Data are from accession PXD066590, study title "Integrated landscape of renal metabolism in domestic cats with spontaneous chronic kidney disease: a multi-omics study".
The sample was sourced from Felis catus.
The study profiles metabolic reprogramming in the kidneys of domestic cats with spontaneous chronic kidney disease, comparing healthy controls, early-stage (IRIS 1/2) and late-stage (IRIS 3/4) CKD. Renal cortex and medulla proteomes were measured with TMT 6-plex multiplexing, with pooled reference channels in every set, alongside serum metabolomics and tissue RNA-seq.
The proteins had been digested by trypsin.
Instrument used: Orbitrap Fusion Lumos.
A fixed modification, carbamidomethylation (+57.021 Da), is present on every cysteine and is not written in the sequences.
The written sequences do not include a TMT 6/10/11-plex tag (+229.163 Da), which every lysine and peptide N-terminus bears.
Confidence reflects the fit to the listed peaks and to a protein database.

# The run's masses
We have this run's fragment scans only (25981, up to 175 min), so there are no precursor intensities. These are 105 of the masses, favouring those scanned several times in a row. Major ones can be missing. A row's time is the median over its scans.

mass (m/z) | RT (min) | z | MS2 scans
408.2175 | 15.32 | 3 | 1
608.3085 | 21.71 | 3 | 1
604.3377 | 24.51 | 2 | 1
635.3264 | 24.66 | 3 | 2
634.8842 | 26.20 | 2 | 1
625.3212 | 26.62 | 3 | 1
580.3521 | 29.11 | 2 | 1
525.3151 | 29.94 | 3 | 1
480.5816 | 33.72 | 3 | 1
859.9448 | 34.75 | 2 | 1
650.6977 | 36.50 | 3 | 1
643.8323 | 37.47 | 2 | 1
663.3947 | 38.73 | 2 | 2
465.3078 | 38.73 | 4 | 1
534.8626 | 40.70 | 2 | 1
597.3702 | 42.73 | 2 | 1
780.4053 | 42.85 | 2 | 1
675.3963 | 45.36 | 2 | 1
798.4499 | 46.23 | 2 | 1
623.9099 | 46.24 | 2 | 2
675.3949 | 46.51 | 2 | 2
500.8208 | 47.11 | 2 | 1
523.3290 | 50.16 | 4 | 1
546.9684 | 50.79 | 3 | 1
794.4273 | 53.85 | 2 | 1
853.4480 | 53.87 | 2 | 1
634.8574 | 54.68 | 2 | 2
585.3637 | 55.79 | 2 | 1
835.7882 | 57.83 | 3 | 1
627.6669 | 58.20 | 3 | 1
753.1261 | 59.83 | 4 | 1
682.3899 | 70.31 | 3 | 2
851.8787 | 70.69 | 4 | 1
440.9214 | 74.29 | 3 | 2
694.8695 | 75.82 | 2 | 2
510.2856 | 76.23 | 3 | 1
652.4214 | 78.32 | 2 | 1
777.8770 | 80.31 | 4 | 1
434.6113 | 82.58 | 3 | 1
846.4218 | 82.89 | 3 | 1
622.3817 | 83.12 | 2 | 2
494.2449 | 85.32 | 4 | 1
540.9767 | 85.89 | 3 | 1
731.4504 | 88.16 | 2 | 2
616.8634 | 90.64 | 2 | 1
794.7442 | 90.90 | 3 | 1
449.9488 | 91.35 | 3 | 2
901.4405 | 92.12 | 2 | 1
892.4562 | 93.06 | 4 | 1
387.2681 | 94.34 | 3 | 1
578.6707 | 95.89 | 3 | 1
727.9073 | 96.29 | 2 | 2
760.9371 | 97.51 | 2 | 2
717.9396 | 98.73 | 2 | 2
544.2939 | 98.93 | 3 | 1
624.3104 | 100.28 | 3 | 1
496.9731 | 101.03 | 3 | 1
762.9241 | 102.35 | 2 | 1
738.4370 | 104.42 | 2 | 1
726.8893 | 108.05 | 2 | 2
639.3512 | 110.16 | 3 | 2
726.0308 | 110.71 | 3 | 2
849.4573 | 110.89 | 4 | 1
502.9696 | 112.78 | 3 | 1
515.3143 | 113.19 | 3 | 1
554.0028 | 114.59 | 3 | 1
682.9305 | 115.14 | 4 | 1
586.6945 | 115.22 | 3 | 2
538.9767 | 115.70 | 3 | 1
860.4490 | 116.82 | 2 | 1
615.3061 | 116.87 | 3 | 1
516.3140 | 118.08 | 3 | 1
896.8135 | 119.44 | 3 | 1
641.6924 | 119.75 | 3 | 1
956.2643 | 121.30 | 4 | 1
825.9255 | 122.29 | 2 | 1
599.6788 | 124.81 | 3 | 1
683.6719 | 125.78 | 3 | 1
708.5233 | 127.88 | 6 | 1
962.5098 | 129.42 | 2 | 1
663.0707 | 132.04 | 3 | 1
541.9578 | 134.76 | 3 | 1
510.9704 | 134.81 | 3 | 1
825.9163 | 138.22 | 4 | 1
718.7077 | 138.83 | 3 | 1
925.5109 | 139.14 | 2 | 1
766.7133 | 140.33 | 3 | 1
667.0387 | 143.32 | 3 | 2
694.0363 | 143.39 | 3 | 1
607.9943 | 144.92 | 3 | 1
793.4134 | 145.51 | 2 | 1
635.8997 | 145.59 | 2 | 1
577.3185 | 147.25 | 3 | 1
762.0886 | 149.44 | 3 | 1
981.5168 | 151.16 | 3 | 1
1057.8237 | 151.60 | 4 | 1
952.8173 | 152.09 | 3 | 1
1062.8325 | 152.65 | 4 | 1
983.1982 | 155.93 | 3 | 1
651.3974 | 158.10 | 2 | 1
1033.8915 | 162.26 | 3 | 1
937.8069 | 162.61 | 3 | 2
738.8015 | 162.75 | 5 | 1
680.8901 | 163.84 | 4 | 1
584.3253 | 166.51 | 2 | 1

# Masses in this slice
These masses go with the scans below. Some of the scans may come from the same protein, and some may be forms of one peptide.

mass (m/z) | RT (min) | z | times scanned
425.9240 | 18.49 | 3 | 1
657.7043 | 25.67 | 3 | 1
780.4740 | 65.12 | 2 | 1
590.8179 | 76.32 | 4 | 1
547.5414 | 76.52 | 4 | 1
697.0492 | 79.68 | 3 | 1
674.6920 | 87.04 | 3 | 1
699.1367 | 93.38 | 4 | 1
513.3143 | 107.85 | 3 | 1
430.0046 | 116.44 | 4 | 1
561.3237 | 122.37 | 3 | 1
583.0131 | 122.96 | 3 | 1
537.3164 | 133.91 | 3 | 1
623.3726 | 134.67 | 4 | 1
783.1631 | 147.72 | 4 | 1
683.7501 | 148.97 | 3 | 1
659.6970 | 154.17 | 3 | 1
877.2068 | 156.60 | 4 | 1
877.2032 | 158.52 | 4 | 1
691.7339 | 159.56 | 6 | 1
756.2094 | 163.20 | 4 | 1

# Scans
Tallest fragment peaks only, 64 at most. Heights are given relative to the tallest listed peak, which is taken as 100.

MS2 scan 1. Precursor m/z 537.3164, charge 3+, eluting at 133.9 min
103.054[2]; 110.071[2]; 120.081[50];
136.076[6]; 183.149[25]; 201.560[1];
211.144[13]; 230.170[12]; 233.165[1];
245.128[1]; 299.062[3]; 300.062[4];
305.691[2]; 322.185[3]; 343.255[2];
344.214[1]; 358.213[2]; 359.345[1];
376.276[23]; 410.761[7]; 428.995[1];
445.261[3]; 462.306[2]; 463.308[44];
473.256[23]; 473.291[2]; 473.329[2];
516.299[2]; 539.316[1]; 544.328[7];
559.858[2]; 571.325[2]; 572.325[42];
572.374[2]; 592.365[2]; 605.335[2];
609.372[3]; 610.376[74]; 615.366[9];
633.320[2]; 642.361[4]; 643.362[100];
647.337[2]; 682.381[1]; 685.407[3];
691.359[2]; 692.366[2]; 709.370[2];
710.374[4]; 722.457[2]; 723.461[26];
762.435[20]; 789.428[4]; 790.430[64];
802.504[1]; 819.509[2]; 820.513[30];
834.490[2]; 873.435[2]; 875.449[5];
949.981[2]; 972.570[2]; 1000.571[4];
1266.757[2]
Possible peptides: {"GGEVAFPLFSK": "99%"}
Source protein: NADH dehydrogenase [ubiquinone] flavoprotein 3, mitochondrial (NDUFV3, A0ABI7ZLT0)
Peak labels:
* 643.362 = b5
* 610.376 = y3
* 790.430 = b6
* 120.081 = imm. F
* 463.308 = y2
* 572.325 = b4
* 820.513 = y5
* 723.461 = y4
* 183.149 = internal PL-CO
* 376.276 = y1
* 473.256 = b3
* 762.435 = a6
* 211.144 = internal PL
* 230.170 = tag ion
* 615.366 = a5
* 410.761 = y5++
* 544.328 = a4
* 1000.571 = b8
* 445.261 = a3
* 358.213 = internal FPL
* 972.570 = a8
* 592.365 = y3-H2O
* 305.691 = y3++
* 802.504 = y5-H2O
* 245.128 = internal FP
* 344.214 = b2

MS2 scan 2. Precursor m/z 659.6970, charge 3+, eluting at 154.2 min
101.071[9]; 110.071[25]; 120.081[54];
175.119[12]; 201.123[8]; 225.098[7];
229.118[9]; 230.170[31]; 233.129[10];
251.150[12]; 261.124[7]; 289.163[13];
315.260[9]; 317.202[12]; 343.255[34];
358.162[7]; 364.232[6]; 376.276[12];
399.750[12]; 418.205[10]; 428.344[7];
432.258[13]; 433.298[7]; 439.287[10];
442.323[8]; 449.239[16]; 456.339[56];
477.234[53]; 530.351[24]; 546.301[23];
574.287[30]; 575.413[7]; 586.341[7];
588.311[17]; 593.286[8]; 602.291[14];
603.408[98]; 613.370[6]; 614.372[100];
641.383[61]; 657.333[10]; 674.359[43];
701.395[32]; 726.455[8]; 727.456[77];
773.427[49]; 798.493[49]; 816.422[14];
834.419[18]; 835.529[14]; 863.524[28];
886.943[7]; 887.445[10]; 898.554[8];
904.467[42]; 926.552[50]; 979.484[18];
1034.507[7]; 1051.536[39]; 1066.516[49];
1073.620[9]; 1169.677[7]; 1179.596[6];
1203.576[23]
Possible peptides: {"IVGDLAQFMVQNGLSR": "99%"}
Source protein: pyruvate carboxylase (PC, A0ABI8ASF2)
Peak labels:
* 614.372 = b4
* 727.456 = b5
* 120.081 = imm. F
* 926.552 = b7
* 773.427 = y7
* 798.493 = b6
* 674.359 = y6
* 904.467 = y8
* 1051.536 = y9
* 343.255 = b1
* 230.170 = tag ion
* 546.301 = y5
* 432.258 = y4
* 175.119 = y1
* 887.445 = y8-NH3
* 657.333 = y6-NH3
* 1073.620 = b8
* 229.118 = internal DL
* 315.260 = a1
* 101.071 = imm. Q
* 201.123 = internal LS
* 442.323 = b2
* 898.554 = a7
* 1034.507 = y9-NH3
* 1179.596 = y10

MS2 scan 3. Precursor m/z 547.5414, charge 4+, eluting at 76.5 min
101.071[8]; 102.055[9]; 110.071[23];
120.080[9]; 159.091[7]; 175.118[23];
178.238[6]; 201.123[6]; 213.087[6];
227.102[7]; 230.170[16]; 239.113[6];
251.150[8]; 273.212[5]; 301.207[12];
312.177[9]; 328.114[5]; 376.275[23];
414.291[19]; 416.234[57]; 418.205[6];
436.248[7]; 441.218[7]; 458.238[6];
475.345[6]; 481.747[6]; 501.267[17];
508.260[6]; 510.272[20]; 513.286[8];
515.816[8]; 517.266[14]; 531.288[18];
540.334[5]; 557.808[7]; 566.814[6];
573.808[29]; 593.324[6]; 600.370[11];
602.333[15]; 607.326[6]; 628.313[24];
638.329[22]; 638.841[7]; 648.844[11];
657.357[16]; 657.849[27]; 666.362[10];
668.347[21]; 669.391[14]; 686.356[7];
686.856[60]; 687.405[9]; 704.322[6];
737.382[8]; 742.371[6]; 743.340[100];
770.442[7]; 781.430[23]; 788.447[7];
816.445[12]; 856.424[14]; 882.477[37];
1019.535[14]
Possible peptides: {"ADPDDLQALHTLHLQDR": "99%"}
Source protein: Calpain 5 (CAPN5, A0ABI7YAF7)
Peak labels:
* 743.340 = b5
* 416.234 = b2
* 882.477 = y7
* 657.849 = y11-NH3++
* 628.313 = b4
* 110.071 = imm. H
* 781.430 = y6
* 175.118 = y1
* 668.347 = y5
* 510.272 = y8++
* 531.288 = y4
* 501.267 = y8-H2O++
* 230.170 = tag ion
* 657.357 = y11-H2O++
* 602.333 = y10++
* 1019.535 = y8
* 856.424 = b6
* 301.207 = b1
* 666.362 = y11++
* 251.150 = internal LH
* 513.286 = b3
* 101.071 = imm. Q
* 557.808 = y9-H2O++
* 566.814 = y9++
* 418.205 = y3
* 239.113 = internal HT
* 213.087 = internal DP
* 593.324 = y10-H2O++
* 273.212 = a1
* 328.114 = internal DPD

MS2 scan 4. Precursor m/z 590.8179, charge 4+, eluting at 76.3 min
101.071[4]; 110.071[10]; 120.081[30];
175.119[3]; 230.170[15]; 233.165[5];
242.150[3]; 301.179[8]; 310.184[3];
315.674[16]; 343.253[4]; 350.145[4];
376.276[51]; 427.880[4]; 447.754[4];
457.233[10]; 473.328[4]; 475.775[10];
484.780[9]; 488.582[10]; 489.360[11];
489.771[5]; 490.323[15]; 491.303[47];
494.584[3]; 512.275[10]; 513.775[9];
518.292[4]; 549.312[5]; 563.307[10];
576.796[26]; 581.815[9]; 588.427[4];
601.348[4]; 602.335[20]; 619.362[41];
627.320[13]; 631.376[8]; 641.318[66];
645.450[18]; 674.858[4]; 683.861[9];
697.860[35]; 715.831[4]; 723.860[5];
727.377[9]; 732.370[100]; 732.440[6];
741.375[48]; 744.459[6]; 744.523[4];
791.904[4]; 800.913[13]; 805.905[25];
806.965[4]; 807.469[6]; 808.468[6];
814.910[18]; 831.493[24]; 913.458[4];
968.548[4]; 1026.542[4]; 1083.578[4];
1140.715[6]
Possible peptides: {"LREEHEEELSFLQDK": "99%"}
Source protein: Periplakin (PPL, A0ABI7WEE3)
Peak labels:
* 732.370 = b10-H2O++
* 641.318 = b8++
* 376.276 = y1
* 741.375 = b10++
* 491.303 = y2
* 619.362 = y3
* 697.860 = b9++
* 120.081 = imm. F
* 576.796 = b7++
* 805.905 = b11-H2O++
* 602.335 = y3-NH3
* 814.910 = b11++
* 230.170 = tag ion
* 512.275 = b6++
* 110.071 = imm. H
* 301.179 = y3-H2O++
* 732.440 = y4
* 427.880 = b8+++
* 447.754 = b5++
* 343.253 = b1
* 101.071 = imm. Q
* 601.348 = y3-H2O
* 310.184 = y3++
* 242.150 = internal LQ
* 494.584 = b10+++

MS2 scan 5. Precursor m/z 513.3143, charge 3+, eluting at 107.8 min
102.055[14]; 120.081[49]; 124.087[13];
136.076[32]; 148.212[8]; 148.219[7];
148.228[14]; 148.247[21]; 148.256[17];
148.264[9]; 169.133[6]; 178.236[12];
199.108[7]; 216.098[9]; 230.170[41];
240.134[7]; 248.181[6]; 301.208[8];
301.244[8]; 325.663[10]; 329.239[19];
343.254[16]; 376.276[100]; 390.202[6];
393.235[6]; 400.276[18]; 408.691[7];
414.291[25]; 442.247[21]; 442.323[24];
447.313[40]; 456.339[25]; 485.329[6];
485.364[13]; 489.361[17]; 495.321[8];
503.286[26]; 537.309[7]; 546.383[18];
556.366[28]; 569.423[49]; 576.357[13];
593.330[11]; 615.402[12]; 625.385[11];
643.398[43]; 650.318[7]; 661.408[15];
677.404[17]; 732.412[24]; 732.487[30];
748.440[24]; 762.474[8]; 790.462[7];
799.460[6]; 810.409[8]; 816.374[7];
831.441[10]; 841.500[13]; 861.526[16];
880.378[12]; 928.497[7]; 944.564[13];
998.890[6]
Possible peptides: {"LLIYETEAK": "99%"}
Source protein: RNA binding motif protein 25 (RBM25, A0ABI7ZGC1)
Peak labels:
* 376.276 = y1
* 569.423 = b3
* 230.170 = tag ion
* 447.313 = y2
* 136.076 = imm. Y
* 732.487 = b4
* 456.339 = b2
* 677.404 = y4
* 343.254 = b1
* 861.526 = b5
* 102.055 = imm. E
* 576.357 = y3
* 944.564 = b6-H2O
Apparently also in the isolation window: VLNSFSDGLK (3+, m/z 513.30): b2 442.323, y2 489.361, y3 546.383, b3 556.366, b4 643.398, y4 661.408, y5 748.440, b5 790.462

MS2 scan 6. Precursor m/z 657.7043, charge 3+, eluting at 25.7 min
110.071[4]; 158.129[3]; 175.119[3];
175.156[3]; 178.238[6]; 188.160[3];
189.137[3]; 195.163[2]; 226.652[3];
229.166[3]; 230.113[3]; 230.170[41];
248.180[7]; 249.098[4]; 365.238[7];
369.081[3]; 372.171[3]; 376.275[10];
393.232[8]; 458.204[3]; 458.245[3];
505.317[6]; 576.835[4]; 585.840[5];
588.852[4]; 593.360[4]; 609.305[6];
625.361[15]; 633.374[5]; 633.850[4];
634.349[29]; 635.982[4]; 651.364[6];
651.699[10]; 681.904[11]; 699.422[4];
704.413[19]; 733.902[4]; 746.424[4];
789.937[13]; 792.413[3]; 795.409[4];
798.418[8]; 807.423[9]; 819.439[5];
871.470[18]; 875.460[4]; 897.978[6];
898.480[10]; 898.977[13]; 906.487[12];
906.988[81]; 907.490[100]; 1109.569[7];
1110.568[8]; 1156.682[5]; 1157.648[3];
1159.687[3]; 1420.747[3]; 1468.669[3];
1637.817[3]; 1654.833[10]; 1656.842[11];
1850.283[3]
Possible peptides: {"YSESVKDAQEK": "99%"}
Source protein: Tropomyosin 2 (TPM2, A0ABI7X2V9)
Peak labels:
* 230.170 = tag ion
* 634.349 = b7++
* 704.413 = y4
* 789.937 = y10++
* 681.904 = y8++
* 376.275 = y1
* 651.699 = p-H2O+++
* 393.232 = b1
* 798.418 = b10++
* 365.238 = a1
* 609.305 = b3
* 505.317 = y2
* 819.439 = y5
* 633.374 = y3
* 588.852 = y6++
* 746.424 = y9++
* 733.902 = b9++
* 795.409 = b5
* 576.835 = b6++

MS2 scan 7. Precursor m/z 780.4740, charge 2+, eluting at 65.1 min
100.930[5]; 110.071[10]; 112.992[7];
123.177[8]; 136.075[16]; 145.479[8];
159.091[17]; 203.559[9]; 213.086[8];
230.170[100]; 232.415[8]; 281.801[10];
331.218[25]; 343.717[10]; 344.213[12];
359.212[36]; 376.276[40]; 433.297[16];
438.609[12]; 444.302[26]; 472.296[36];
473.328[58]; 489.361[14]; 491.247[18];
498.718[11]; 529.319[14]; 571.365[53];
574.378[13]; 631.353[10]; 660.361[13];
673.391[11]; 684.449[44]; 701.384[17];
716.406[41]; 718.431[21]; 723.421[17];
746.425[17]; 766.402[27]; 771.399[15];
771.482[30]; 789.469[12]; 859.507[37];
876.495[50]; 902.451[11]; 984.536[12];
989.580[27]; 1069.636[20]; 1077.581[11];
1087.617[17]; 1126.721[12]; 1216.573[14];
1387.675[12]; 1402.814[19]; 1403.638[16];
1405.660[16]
Possible peptides: {"EIVLSAGSTPK": "99%"}
Source protein: AAA+ ATPase domain-containing protein (DYNC1H1, A0ABI7XU61)
Peak labels:
* 230.170 = tag ion
* 473.328 = y2
* 571.365 = b3
* 876.495 = y7
* 684.449 = b4
* 376.276 = y1
* 472.296 = b2
* 359.212 = b1
* 771.482 = b5
* 989.580 = y8
* 444.302 = a2
* 331.218 = a1
* 718.431 = y5
* 1087.617 = b9
* 574.378 = y3
* 789.469 = y6

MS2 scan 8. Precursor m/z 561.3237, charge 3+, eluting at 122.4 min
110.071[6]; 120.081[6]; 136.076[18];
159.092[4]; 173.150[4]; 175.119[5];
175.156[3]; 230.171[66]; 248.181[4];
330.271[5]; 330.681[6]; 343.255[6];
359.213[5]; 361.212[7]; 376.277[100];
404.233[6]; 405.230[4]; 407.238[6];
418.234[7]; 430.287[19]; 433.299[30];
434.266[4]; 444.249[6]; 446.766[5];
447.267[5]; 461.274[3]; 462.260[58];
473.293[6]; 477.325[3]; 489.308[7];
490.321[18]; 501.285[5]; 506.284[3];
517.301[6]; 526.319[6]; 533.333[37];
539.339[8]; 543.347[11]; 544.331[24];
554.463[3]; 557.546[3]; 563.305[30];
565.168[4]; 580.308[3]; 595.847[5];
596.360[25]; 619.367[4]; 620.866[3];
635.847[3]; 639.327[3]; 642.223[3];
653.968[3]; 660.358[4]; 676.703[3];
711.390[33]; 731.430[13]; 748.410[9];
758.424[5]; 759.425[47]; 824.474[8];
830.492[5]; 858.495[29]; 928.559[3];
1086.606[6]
Possible peptides: {"EFGPVVIDYGK": "99%"}
Source protein: AAA+ ATPase domain-containing protein (DYNC1H1, A0ABI7XU61)
Peak labels:
* 376.277 = y1
* 230.171 = tag ion
* 759.425 = b5
* 711.390 = y4
* 433.299 = y2
* 563.305 = b3
* 858.495 = b6
* 596.360 = y3
* 136.076 = imm. Y
* 731.430 = a5
* 824.474 = y5
* 120.081 = imm. F
* 1086.606 = b8
* 359.213 = b1
* 660.358 = b4
* 506.284 = b2

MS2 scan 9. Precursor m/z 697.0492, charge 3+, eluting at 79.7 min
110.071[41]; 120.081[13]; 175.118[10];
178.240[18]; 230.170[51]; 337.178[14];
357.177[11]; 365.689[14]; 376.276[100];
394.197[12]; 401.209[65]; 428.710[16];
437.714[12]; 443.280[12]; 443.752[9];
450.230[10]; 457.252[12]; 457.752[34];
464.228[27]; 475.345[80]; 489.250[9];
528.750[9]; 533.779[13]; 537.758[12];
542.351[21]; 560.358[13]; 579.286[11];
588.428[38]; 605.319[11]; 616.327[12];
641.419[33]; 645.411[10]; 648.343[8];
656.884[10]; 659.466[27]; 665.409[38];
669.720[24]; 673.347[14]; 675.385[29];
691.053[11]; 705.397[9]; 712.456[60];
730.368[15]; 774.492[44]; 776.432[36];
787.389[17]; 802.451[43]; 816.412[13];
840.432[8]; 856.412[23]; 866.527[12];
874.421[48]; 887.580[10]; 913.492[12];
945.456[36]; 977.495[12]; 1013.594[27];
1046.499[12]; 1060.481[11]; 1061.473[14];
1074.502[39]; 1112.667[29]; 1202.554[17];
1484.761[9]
Possible peptides: {"AGSGGGGGGSAEQLDALVK": "99%"}
Source protein: Glutaredoxin 5 (GLRX5, A0ABI7XGU3)
Peak labels:
* 376.276 = y1
* 475.345 = y2
* 230.170 = tag ion
* 874.421 = b10
* 774.492 = y5
* 1074.502 = b12
* 588.428 = y3
* 945.456 = b11
* 659.466 = y4
* 856.412 = b10-H2O
* 787.389 = b9
* 1202.554 = b13
* 730.368 = b8
* 673.347 = b7
* 616.327 = b6
* 357.177 = internal QLD
* 887.580 = y6

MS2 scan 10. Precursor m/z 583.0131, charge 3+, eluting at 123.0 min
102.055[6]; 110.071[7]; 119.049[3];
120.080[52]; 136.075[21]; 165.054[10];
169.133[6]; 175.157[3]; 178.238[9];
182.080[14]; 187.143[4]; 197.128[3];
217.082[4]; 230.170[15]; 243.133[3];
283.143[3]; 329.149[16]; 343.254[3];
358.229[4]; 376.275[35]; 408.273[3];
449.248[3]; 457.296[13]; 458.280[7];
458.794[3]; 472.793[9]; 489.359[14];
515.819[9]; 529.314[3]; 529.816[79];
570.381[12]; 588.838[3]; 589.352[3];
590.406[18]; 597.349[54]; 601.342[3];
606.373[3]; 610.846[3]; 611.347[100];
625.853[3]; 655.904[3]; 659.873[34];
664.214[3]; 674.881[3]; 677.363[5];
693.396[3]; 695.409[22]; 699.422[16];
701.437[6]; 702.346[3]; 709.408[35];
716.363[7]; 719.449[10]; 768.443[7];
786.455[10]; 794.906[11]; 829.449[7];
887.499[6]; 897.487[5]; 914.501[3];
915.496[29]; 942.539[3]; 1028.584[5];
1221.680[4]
Possible peptides: {"QVLESELETLK": "99%"}
Source protein: Periplakin (PPL, A0ABI7WEE3)
Peak labels:
* 376.275 = y1
* 915.496 = b6
* 695.409 = y10++
* 590.406 = y3
* 699.422 = b4
* 230.170 = tag ion
* 489.359 = y2
* 457.296 = b2
* 570.381 = b3
* 719.449 = y4
* 786.455 = b5
* 768.443 = b5-H2O
* 887.499 = a6
* 701.437 = y4-H2O
* 102.055 = imm. E
* 1028.584 = b7
* 897.487 = b6-H2O
* 358.229 = b1

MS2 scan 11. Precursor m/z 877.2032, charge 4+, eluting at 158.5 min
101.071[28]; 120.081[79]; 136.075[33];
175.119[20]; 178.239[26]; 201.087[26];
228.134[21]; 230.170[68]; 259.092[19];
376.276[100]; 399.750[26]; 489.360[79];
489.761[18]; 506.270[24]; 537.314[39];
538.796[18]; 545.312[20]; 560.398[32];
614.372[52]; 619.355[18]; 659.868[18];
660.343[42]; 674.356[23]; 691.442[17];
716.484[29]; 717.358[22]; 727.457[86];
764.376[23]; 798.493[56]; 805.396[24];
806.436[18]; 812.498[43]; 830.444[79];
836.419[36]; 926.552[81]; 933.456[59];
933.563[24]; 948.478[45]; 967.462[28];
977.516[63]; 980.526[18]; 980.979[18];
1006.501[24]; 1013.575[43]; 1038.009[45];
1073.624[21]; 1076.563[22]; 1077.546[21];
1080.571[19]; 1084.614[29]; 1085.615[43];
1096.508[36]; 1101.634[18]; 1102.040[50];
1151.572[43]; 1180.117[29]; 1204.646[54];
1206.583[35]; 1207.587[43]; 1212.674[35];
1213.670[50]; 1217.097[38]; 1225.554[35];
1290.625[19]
Compared with scan 2, the neutral mass is about 1528.71 Da heavier. The peaks in common include that scan's b4, b5, b6, b7, b8 and y1.
Possible peptides: {"IVGDLAQFMVQNGLSRAEAEAQAEELSFPR": "90%"}
Source protein: pyruvate carboxylase (PC, A0ABI8ASF2)
Peak labels:
* 727.457 = b5
* 926.552 = b7
* 120.081 = imm. F
* 230.170 = tag ion
* 798.493 = b6
* 1204.646 = b9
* 614.372 = b4
* 1102.040 = y20++
* 1038.009 = y19++
* 948.478 = y8
* 1151.572 = y21++
* 1217.097 = y22++
* 1180.117 = b20++
* 101.071 = imm. Q
* 506.270 = y4
* 1073.624 = b8
* 175.119 = y1
* 1290.625 = y23++
* 980.979 = y18++
* 619.355 = y5

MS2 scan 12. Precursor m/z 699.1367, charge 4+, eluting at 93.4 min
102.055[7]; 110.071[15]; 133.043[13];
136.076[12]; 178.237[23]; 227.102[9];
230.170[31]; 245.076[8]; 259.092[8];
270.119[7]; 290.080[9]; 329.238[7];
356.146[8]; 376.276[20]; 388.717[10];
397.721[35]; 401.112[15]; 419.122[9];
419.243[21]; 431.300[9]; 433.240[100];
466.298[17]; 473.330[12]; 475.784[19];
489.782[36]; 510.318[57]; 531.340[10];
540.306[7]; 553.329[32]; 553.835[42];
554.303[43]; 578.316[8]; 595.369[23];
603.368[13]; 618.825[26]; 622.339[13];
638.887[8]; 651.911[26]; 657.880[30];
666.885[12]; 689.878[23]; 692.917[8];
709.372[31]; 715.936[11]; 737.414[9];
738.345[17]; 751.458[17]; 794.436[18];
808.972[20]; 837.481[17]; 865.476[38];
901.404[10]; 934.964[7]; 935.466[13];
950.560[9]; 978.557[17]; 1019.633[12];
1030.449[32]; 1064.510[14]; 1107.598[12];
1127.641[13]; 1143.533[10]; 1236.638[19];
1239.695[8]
Possible peptides: {"QYTSPEEIDAQLQAEKQK": "99%"}
Source protein: Casein kinase substrate phosphoprotein PP28 domain-containing protein (PDAP1, A0ABI7WC42)
Peak labels:
* 709.372 = b4
* 230.170 = tag ion
* 651.911 = y7++
* 595.369 = y6++
* 376.276 = y1
* 808.972 = y10++
* 751.458 = y9++
* 1064.510 = b7
* 935.466 = b6
* 622.339 = b3
* 136.076 = imm. Y
* 715.936 = y8++
* 531.340 = y5++
* 431.300 = y3++
* 102.055 = imm. E

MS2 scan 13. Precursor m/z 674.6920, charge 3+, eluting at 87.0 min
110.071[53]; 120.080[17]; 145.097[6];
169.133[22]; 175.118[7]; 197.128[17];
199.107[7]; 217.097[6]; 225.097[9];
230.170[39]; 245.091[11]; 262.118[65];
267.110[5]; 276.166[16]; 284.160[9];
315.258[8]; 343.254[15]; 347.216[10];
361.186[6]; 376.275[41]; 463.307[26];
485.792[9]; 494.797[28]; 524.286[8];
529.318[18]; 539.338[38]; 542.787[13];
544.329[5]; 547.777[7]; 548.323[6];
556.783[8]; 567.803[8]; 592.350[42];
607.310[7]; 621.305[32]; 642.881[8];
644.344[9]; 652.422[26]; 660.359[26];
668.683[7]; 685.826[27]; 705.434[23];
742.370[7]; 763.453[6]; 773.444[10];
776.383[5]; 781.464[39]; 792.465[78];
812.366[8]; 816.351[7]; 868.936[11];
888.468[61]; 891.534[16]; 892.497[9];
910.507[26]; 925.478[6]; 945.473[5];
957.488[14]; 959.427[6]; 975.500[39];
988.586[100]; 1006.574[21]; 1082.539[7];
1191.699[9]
Possible peptides: {"EGLMLDSHEELYK": "99%"}
Source protein: AAA+ ATPase domain-containing protein (DYNC1H1, A0ABI7XU61)
Peak labels:
* 888.468 = b6
* 110.071 = imm. H
* 376.275 = y1
* 975.500 = b7
* 230.170 = tag ion
* 781.464 = y4
* 539.338 = y2
* 621.305 = b9++
* 685.826 = b10++
* 910.507 = y5
* 660.359 = b4
* 652.422 = y3
* 529.318 = b3
* 957.488 = b7-H2O
* 773.444 = b5
* 892.497 = y5-H2O
* 225.097 = internal SH
* 524.286 = y6++
* 556.783 = b8++
* 567.803 = y7++
* 742.370 = b11++
* 668.683 = p-H2O+++
* 547.777 = b8-H2O++
* 763.453 = y4-H2O
* 267.110 = internal HE

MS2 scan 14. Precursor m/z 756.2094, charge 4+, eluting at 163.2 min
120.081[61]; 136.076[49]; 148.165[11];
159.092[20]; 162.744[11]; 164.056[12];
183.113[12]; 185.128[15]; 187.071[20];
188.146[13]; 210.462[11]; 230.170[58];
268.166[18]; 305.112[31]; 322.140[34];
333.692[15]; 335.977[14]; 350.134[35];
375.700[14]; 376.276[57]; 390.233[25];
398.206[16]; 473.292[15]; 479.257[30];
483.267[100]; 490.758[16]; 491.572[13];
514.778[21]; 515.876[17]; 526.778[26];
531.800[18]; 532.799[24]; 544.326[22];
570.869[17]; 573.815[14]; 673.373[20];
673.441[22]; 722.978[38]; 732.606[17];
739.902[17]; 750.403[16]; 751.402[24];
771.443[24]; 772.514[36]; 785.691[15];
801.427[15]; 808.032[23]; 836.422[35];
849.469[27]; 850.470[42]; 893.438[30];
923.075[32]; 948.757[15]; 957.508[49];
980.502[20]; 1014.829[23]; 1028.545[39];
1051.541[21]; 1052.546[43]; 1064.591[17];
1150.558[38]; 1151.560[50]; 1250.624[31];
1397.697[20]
Possible peptides: {"VHAELADVLTEAVVDSILAIKK": "99%"}
Source protein: Chaperonin containing TCP1 subunit 6A (CCT6A, A0ABI7XM07)
Peak labels:
* 483.267 = b7++
* 230.170 = tag ion
* 376.276 = y1
* 722.978 = y9++
* 772.514 = y10++
* 923.075 = y13++
* 390.233 = b5++
* 532.799 = b8++
* 808.032 = y11++
* 673.441 = y8++
* 515.876 = y5++
* 739.902 = b12++
* 1064.591 = b8
* 333.692 = b4++

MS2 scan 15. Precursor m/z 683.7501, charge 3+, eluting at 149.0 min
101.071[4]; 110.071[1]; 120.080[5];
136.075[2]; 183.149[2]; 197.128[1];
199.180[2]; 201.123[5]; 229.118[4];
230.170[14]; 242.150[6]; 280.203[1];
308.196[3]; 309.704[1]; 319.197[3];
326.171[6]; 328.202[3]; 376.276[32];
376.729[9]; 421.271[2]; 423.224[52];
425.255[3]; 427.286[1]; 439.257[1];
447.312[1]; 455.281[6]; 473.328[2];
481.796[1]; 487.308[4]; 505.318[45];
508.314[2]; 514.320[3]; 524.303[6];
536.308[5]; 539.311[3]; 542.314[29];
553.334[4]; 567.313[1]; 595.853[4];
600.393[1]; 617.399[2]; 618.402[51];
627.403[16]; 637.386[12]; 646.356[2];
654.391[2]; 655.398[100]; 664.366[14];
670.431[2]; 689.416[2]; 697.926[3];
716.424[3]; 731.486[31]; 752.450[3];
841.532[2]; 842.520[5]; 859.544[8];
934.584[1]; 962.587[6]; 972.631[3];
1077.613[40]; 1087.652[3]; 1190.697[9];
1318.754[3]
Possible peptides: {"PGASLPPLDLQLLEK": "99%"}
Source protein: pyruvate carboxylase (PC, A0ABI8ASF2)
Peak labels:
* 655.398 = b5
* 423.224 = internal PPLD
* 618.402 = y3
* 505.318 = y2
* 1077.613 = b9
* 376.276 = y1
* 731.486 = y4
* 542.314 = b4
* 627.403 = a5
* 664.366 = internal PPLDLQ
* 230.170 = tag ion
* 637.386 = b5-H2O
* 1190.697 = b10
* 859.544 = y5
* 242.150 = internal LQ
* 455.281 = b3
* 326.171 = internal PLD
* 962.587 = b8
* 524.303 = b4-H2O
* 842.520 = y5-NH3
* 201.123 = internal SL
* 536.308 = internal PPLDL
* 487.308 = y2-H2O
* 101.071 = imm. Q
* 229.118 = internal LD
* 697.926 = y10++
* 752.450 = b6
* 1318.754 = b11
* 514.320 = a4
* 308.196 = internal LPP
* 1087.652 = y7
* 972.631 = y6
* 689.416 = y10-NH3++
* 421.271 = y5-H2O++
* 841.532 = y5-H2O
* 600.393 = y3-H2O
* 567.313 = internal PLDLQ
* 309.704 = y3++
* 427.286 = a3
* 439.257 = internal PLDL

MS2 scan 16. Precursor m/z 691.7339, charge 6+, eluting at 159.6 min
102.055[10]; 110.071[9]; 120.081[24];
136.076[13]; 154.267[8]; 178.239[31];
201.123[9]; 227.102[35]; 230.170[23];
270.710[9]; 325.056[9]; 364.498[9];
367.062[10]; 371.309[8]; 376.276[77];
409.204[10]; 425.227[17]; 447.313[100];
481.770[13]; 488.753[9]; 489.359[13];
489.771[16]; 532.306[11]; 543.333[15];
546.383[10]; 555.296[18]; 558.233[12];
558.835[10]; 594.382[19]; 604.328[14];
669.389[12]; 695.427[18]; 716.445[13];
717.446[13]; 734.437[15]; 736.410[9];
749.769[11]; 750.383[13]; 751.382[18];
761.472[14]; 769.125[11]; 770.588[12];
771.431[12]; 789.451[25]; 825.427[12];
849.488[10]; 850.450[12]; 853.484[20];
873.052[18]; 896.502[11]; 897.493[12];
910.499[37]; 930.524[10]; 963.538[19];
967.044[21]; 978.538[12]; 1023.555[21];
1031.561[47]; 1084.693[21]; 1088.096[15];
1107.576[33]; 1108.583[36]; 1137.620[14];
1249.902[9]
Possible peptides: {"IAELEMGLLHLQQNIEIPEISLPIHPIITNVAK": "90%"}
Source protein: AAA+ ATPase domain-containing protein (DYNC1H1, A0ABI7XU61)
Peak labels:
* 447.313 = y2
* 376.276 = y1
* 1031.561 = b16++
* 910.499 = b14++
* 789.451 = b12++
* 230.170 = tag ion
* 1084.693 = y8
* 967.044 = b15++
* 853.484 = b13++
* 695.427 = y17+++
* 873.052 = y14++
* 1088.096 = b17++
* 543.333 = b3
* 761.472 = y5
* 716.445 = y11++
* 546.383 = y3
* 102.055 = imm. E
* 110.071 = imm. H

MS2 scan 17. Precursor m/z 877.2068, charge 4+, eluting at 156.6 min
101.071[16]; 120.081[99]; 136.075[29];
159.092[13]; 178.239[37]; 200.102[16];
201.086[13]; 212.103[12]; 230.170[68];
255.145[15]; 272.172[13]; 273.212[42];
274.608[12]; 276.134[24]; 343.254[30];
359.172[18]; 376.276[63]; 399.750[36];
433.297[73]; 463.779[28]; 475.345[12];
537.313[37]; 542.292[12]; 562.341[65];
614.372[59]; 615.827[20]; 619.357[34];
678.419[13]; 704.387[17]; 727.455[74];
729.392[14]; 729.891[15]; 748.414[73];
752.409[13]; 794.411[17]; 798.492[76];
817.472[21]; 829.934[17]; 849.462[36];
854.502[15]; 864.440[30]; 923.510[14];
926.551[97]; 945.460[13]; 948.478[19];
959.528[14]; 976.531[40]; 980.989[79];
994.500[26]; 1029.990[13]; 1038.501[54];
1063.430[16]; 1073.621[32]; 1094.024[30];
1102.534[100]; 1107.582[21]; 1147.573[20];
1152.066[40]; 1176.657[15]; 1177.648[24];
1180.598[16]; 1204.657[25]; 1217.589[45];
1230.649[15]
The same precursor as scan 11, but 2 min earlier. Shared peaks include scan 11's b5, b6, b7, b8, b9, y5, y8 and y18++.
Possible peptides: {"IVGDLAQFMVQNGLSRAEAEAQAEELSFPR": "90%"}
Source protein: pyruvate carboxylase (PC, A0ABI8ASF2)
Peak labels:
* 120.081 = imm. F
* 926.551 = b7
* 980.989 = y18++
* 798.492 = b6
* 727.455 = b5
* 230.170 = tag ion
* 614.372 = b4
* 619.357 = y5
* 1073.621 = b8
* 343.254 = b1
* 1204.657 = b9
* 1147.573 = y10
* 948.478 = y8
* 359.172 = internal MVQ
* 101.071 = imm. Q
* 1176.657 = a9
* 255.145 = y2-NH3
* 272.172 = y2

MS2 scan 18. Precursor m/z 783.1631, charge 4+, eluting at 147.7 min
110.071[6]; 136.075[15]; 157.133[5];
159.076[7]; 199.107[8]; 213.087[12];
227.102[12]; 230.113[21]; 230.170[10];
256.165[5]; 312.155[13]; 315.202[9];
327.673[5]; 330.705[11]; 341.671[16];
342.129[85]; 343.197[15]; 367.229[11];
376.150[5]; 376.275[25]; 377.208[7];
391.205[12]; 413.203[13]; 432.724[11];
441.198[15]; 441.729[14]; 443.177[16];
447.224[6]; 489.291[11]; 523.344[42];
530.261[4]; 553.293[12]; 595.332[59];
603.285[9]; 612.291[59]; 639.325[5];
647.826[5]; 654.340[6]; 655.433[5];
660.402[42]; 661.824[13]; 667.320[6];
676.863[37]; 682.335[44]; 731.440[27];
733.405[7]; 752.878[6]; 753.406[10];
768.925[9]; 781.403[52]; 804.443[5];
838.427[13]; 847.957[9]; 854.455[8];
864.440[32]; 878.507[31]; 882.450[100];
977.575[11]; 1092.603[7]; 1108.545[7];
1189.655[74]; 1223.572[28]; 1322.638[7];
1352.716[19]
Possible peptides: {"HGEEVTPEDVLSAAIYPDVFAHFK": "99%"}
Source protein: pyruvate carboxylase (PC, A0ABI8ASF2)
Peak labels:
* 882.450 = b6
* 342.129 = internal PED
* 1189.655 = y8
* 595.332 = y8++
* 612.291 = b9++
* 781.403 = b5
* 682.335 = b4
* 660.402 = y3
* 523.344 = y2
* 676.863 = y9++
* 864.440 = b6-H2O
* 878.507 = y5
* 1223.572 = b9
* 731.440 = y4
* 376.275 = y1
* 230.113 = internal SAA
* 1352.716 = y9
* 443.177 = internal TPED
* 341.671 = b4++
* 343.197 = internal LSAA
* 441.198 = internal PEDV
* 136.075 = imm. Y
* 441.729 = b6++
* 312.155 = internal PDV
* 661.824 = b10++
* 391.205 = b5++
* 213.087 = internal PD
* 553.293 = b3
* 227.102 = internal PE
* 977.575 = y6
* 489.291 = y6++
* 330.705 = y3++
* 432.724 = b6-H2O++
* 367.229 = b1
* 230.170 = tag ion
* 753.406 = a5
* 603.285 = b9-H2O++
* 768.925 = y11++
* 847.957 = y13++
* 854.455 = a6
* 199.107 = internal TP
* 733.405 = y10++
* 1322.638 = b10
* 1092.603 = y7
* 1108.545 = b8
* 159.076 = internal SA
* 752.878 = b12-H2O++
* 654.340 = a4
* 667.320 = internal PDVFAH
* 110.071 = imm. H
* 256.165 = internal AAI
* 376.150 = internal YPD
* 804.443 = y12++
* 530.261 = internal PDVFA

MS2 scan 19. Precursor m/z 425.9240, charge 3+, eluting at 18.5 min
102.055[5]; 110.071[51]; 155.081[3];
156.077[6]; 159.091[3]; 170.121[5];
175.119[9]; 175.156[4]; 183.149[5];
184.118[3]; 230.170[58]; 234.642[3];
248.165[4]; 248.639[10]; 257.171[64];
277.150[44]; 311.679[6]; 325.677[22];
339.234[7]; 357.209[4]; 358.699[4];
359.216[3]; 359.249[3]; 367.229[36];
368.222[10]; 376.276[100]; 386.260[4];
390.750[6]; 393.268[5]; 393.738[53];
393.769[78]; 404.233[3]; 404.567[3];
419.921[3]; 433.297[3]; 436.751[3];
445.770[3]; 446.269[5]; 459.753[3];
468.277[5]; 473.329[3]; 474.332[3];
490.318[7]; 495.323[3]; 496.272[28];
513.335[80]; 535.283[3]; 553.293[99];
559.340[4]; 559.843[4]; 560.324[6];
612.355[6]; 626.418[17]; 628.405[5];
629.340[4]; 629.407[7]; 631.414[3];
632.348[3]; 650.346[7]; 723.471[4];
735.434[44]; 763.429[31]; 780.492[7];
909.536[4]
Possible peptides: {"HEGPLHK": "99%"}
Source protein: Angiotensin-converting enzyme 2 (ACE2, Q56H28)
Peak labels:
* 376.276 = y1
* 553.293 = b3
* 513.335 = y2
* 257.171 = y2++
* 230.170 = tag ion
* 110.071 = imm. H
* 277.150 = b3++
* 735.434 = a5
* 367.229 = b1
* 763.429 = b5
* 496.272 = b2
* 325.677 = b4++
* 626.418 = y3
* 248.639 = b2++
* 780.492 = y5
* 339.234 = a1
* 650.346 = b4
* 390.750 = y5++
* 102.055 = imm. E
* 468.277 = a2
* 446.269 = y6-H2O++
* 723.471 = y4
* 909.536 = y6
* 495.323 = y2-H2O
* 535.283 = b3-H2O
* 419.921 = p-H2O+++
* 184.118 = b1++
* 359.249 = y1-NH3
* 155.081 = internal GP

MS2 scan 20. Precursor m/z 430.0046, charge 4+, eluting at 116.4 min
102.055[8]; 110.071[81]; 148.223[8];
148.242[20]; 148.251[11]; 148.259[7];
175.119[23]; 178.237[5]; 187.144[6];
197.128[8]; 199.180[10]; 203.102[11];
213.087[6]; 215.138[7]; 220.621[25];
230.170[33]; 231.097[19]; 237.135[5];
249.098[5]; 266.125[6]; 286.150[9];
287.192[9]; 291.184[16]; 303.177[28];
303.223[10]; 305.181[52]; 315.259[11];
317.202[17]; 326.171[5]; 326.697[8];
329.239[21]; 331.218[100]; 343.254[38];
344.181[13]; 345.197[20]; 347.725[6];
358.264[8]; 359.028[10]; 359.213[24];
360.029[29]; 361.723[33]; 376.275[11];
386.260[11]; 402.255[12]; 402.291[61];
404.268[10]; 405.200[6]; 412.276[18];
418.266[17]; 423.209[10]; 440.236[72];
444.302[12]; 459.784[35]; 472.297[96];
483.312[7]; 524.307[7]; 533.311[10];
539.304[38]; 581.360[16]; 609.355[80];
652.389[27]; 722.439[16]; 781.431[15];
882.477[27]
Possible peptides: {"LEHLITELVHQR": "99%"}
Source protein: AAA+ ATPase domain-containing protein (DYNC1H1, A0ABI7XU61)
Peak labels:
* 472.297 = b2
* 110.071 = imm. H
* 609.355 = b3
* 440.236 = y3
* 305.181 = b3++
* 343.254 = b1
* 539.304 = y4
* 459.784 = b6-H2O++
* 361.723 = b4++
* 230.170 = tag ion
* 303.177 = y2
* 652.389 = y5
* 882.477 = y7
* 220.621 = y3++
* 175.119 = y1
* 231.097 = internal TE
* 418.266 = b5++
* 581.360 = a3
* 722.439 = b4
* 781.431 = y6
* 344.181 = internal ITE
* 444.302 = a2
* 203.102 = internal TE-CO
* 315.259 = a1
* 533.311 = b7++
* 423.209 = y3-NH3
* 286.150 = y2-NH3
* 102.055 = imm. E
* 197.128 = internal IT-H2O
* 326.697 = y5++
* 215.138 = internal IT
* 524.307 = b7-H2O++
* 266.125 = internal HQ
* 213.087 = internal TE-H2O
* 187.144 = internal IT-CO
* 237.135 = internal VH
* 326.171 = internal ITE-H2O

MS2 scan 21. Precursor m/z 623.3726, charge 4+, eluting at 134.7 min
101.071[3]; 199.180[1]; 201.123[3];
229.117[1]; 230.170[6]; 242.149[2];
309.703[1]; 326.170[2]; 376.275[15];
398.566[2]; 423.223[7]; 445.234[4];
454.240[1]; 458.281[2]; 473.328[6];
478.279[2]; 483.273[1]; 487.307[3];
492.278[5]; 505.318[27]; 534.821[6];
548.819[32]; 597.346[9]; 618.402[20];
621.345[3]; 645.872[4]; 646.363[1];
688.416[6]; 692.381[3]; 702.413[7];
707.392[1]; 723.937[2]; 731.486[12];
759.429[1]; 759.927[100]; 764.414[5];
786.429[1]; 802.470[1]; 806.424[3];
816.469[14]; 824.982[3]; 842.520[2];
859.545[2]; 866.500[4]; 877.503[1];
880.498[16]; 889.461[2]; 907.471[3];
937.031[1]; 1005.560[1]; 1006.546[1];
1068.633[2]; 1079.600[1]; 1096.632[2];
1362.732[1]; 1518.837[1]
Compared with scan 15, this peptide measures about 441.23 Da heavier. Recurring here: that scan's y1, y2, y3, y3++, y4 and y5. Shifted by that mass: scan 15's b5 to 1096.632 (b9 here), b9 to 1518.837 (b13 here).
Possible peptides: {"VEGRPGASLPPLDLQLLEK": "99%"}
Source protein: pyruvate carboxylase (PC, A0ABI8ASF2)
Peak labels:
* 759.927 = b13++
* 548.819 = b9++
* 505.318 = y2
* 618.402 = y3
* 880.498 = b15++
* 376.275 = y1
* 816.469 = b14++
* 731.486 = y4
* 597.346 = b10++
* 423.223 = internal PPLD
* 702.413 = b12++
* 230.170 = tag ion
* 492.278 = b8++
* 645.872 = b11++
* 824.982 = y13-NH3++
* 101.071 = imm. Q
* 201.123 = internal SL
* 487.307 = a3
* 1096.632 = b9
* 242.149 = internal LQ
* 458.281 = b2
* 842.520 = y5-NH3
* 859.545 = y5
* 326.170 = internal PLD
* 1068.633 = a9
* 229.117 = internal LD
* 483.273 = b8-H2O++
* 1518.837 = b13
* 937.031 = b16++
* 309.703 = y3++
* 1079.600 = b9-NH3

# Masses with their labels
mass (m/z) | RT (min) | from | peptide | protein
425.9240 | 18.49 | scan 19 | HEGPLHK | ACE2
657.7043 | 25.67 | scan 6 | YSESVKDAQEK | TPM2
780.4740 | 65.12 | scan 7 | EIVLSAGSTPK | DYNC1H1
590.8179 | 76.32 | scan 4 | LREEHEEELSFLQDK | PPL
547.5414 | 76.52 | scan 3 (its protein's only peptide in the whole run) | ADPDDLQALHTLHLQDR | CAPN5 (rests on one peptide)
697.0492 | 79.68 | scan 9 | AGSGGGGGGSAEQLDALVK | GLRX5
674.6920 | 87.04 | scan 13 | EGLMLDSHEELYK | DYNC1H1
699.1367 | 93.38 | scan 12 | QYTSPEEIDAQLQAEKQK | PDAP1
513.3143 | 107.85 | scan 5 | LLIYETEAK | RBM25
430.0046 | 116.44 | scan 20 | LEHLITELVHQR | DYNC1H1
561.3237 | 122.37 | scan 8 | EFGPVVIDYGK | DYNC1H1
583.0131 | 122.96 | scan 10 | QVLESELETLK | PPL
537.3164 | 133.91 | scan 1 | GGEVAFPLFSK | NDUFV3
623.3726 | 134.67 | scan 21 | VEGRPGASLPPLDLQLLEK | pyruvate carboxylase (A0ABI8ASF2)
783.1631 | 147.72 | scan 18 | HGEEVTPEDVLSAAIYPDVFAHFK | pyruvate carboxylase (A0ABI8ASF2)
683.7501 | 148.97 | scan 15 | PGASLPPLDLQLLEK | pyruvate carboxylase (A0ABI8ASF2)
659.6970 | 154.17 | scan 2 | IVGDLAQFMVQNGLSR | pyruvate carboxylase (A0ABI8ASF2)
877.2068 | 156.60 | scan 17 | IVGDLAQFMVQNGLSRAEAEAQAEELSFPR | pyruvate carboxylase (A0ABI8ASF2)
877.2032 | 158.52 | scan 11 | IVGDLAQFMVQNGLSRAEAEAQAEELSFPR | pyruvate carboxylase (A0ABI8ASF2)
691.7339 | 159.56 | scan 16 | IAELEMGLLHLQQNIEIPEISLPIHPIITNVAK | DYNC1H1
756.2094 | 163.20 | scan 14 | VHAELADVLTEAVVDSILAIKK | CCT6A

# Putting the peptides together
- Scans 2, 11, 15, 17, 18 and 21: 5 peptides of pyruvate carboxylase (PC, A0ABI8ASF2). These scans cover residues 978-1007, 1039-1057 and 1063-1086 of its 1243 residues.
- Scans 4 and 10: 2 peptides of Periplakin (PPL, A0ABI7WEE3). These scans cover residues 1096-1110 and 1487-1497 of its 1769 residues.
- Scans 7, 8, 13, 16 and 20: 5 peptides of AAA+ ATPase domain-containing protein (DYNC1H1, A0ABI7XU61). These scans cover residues 186-218, 1101-1111, 1808-1819, 3040-3052 and 3913-3923 of its 4447 residues.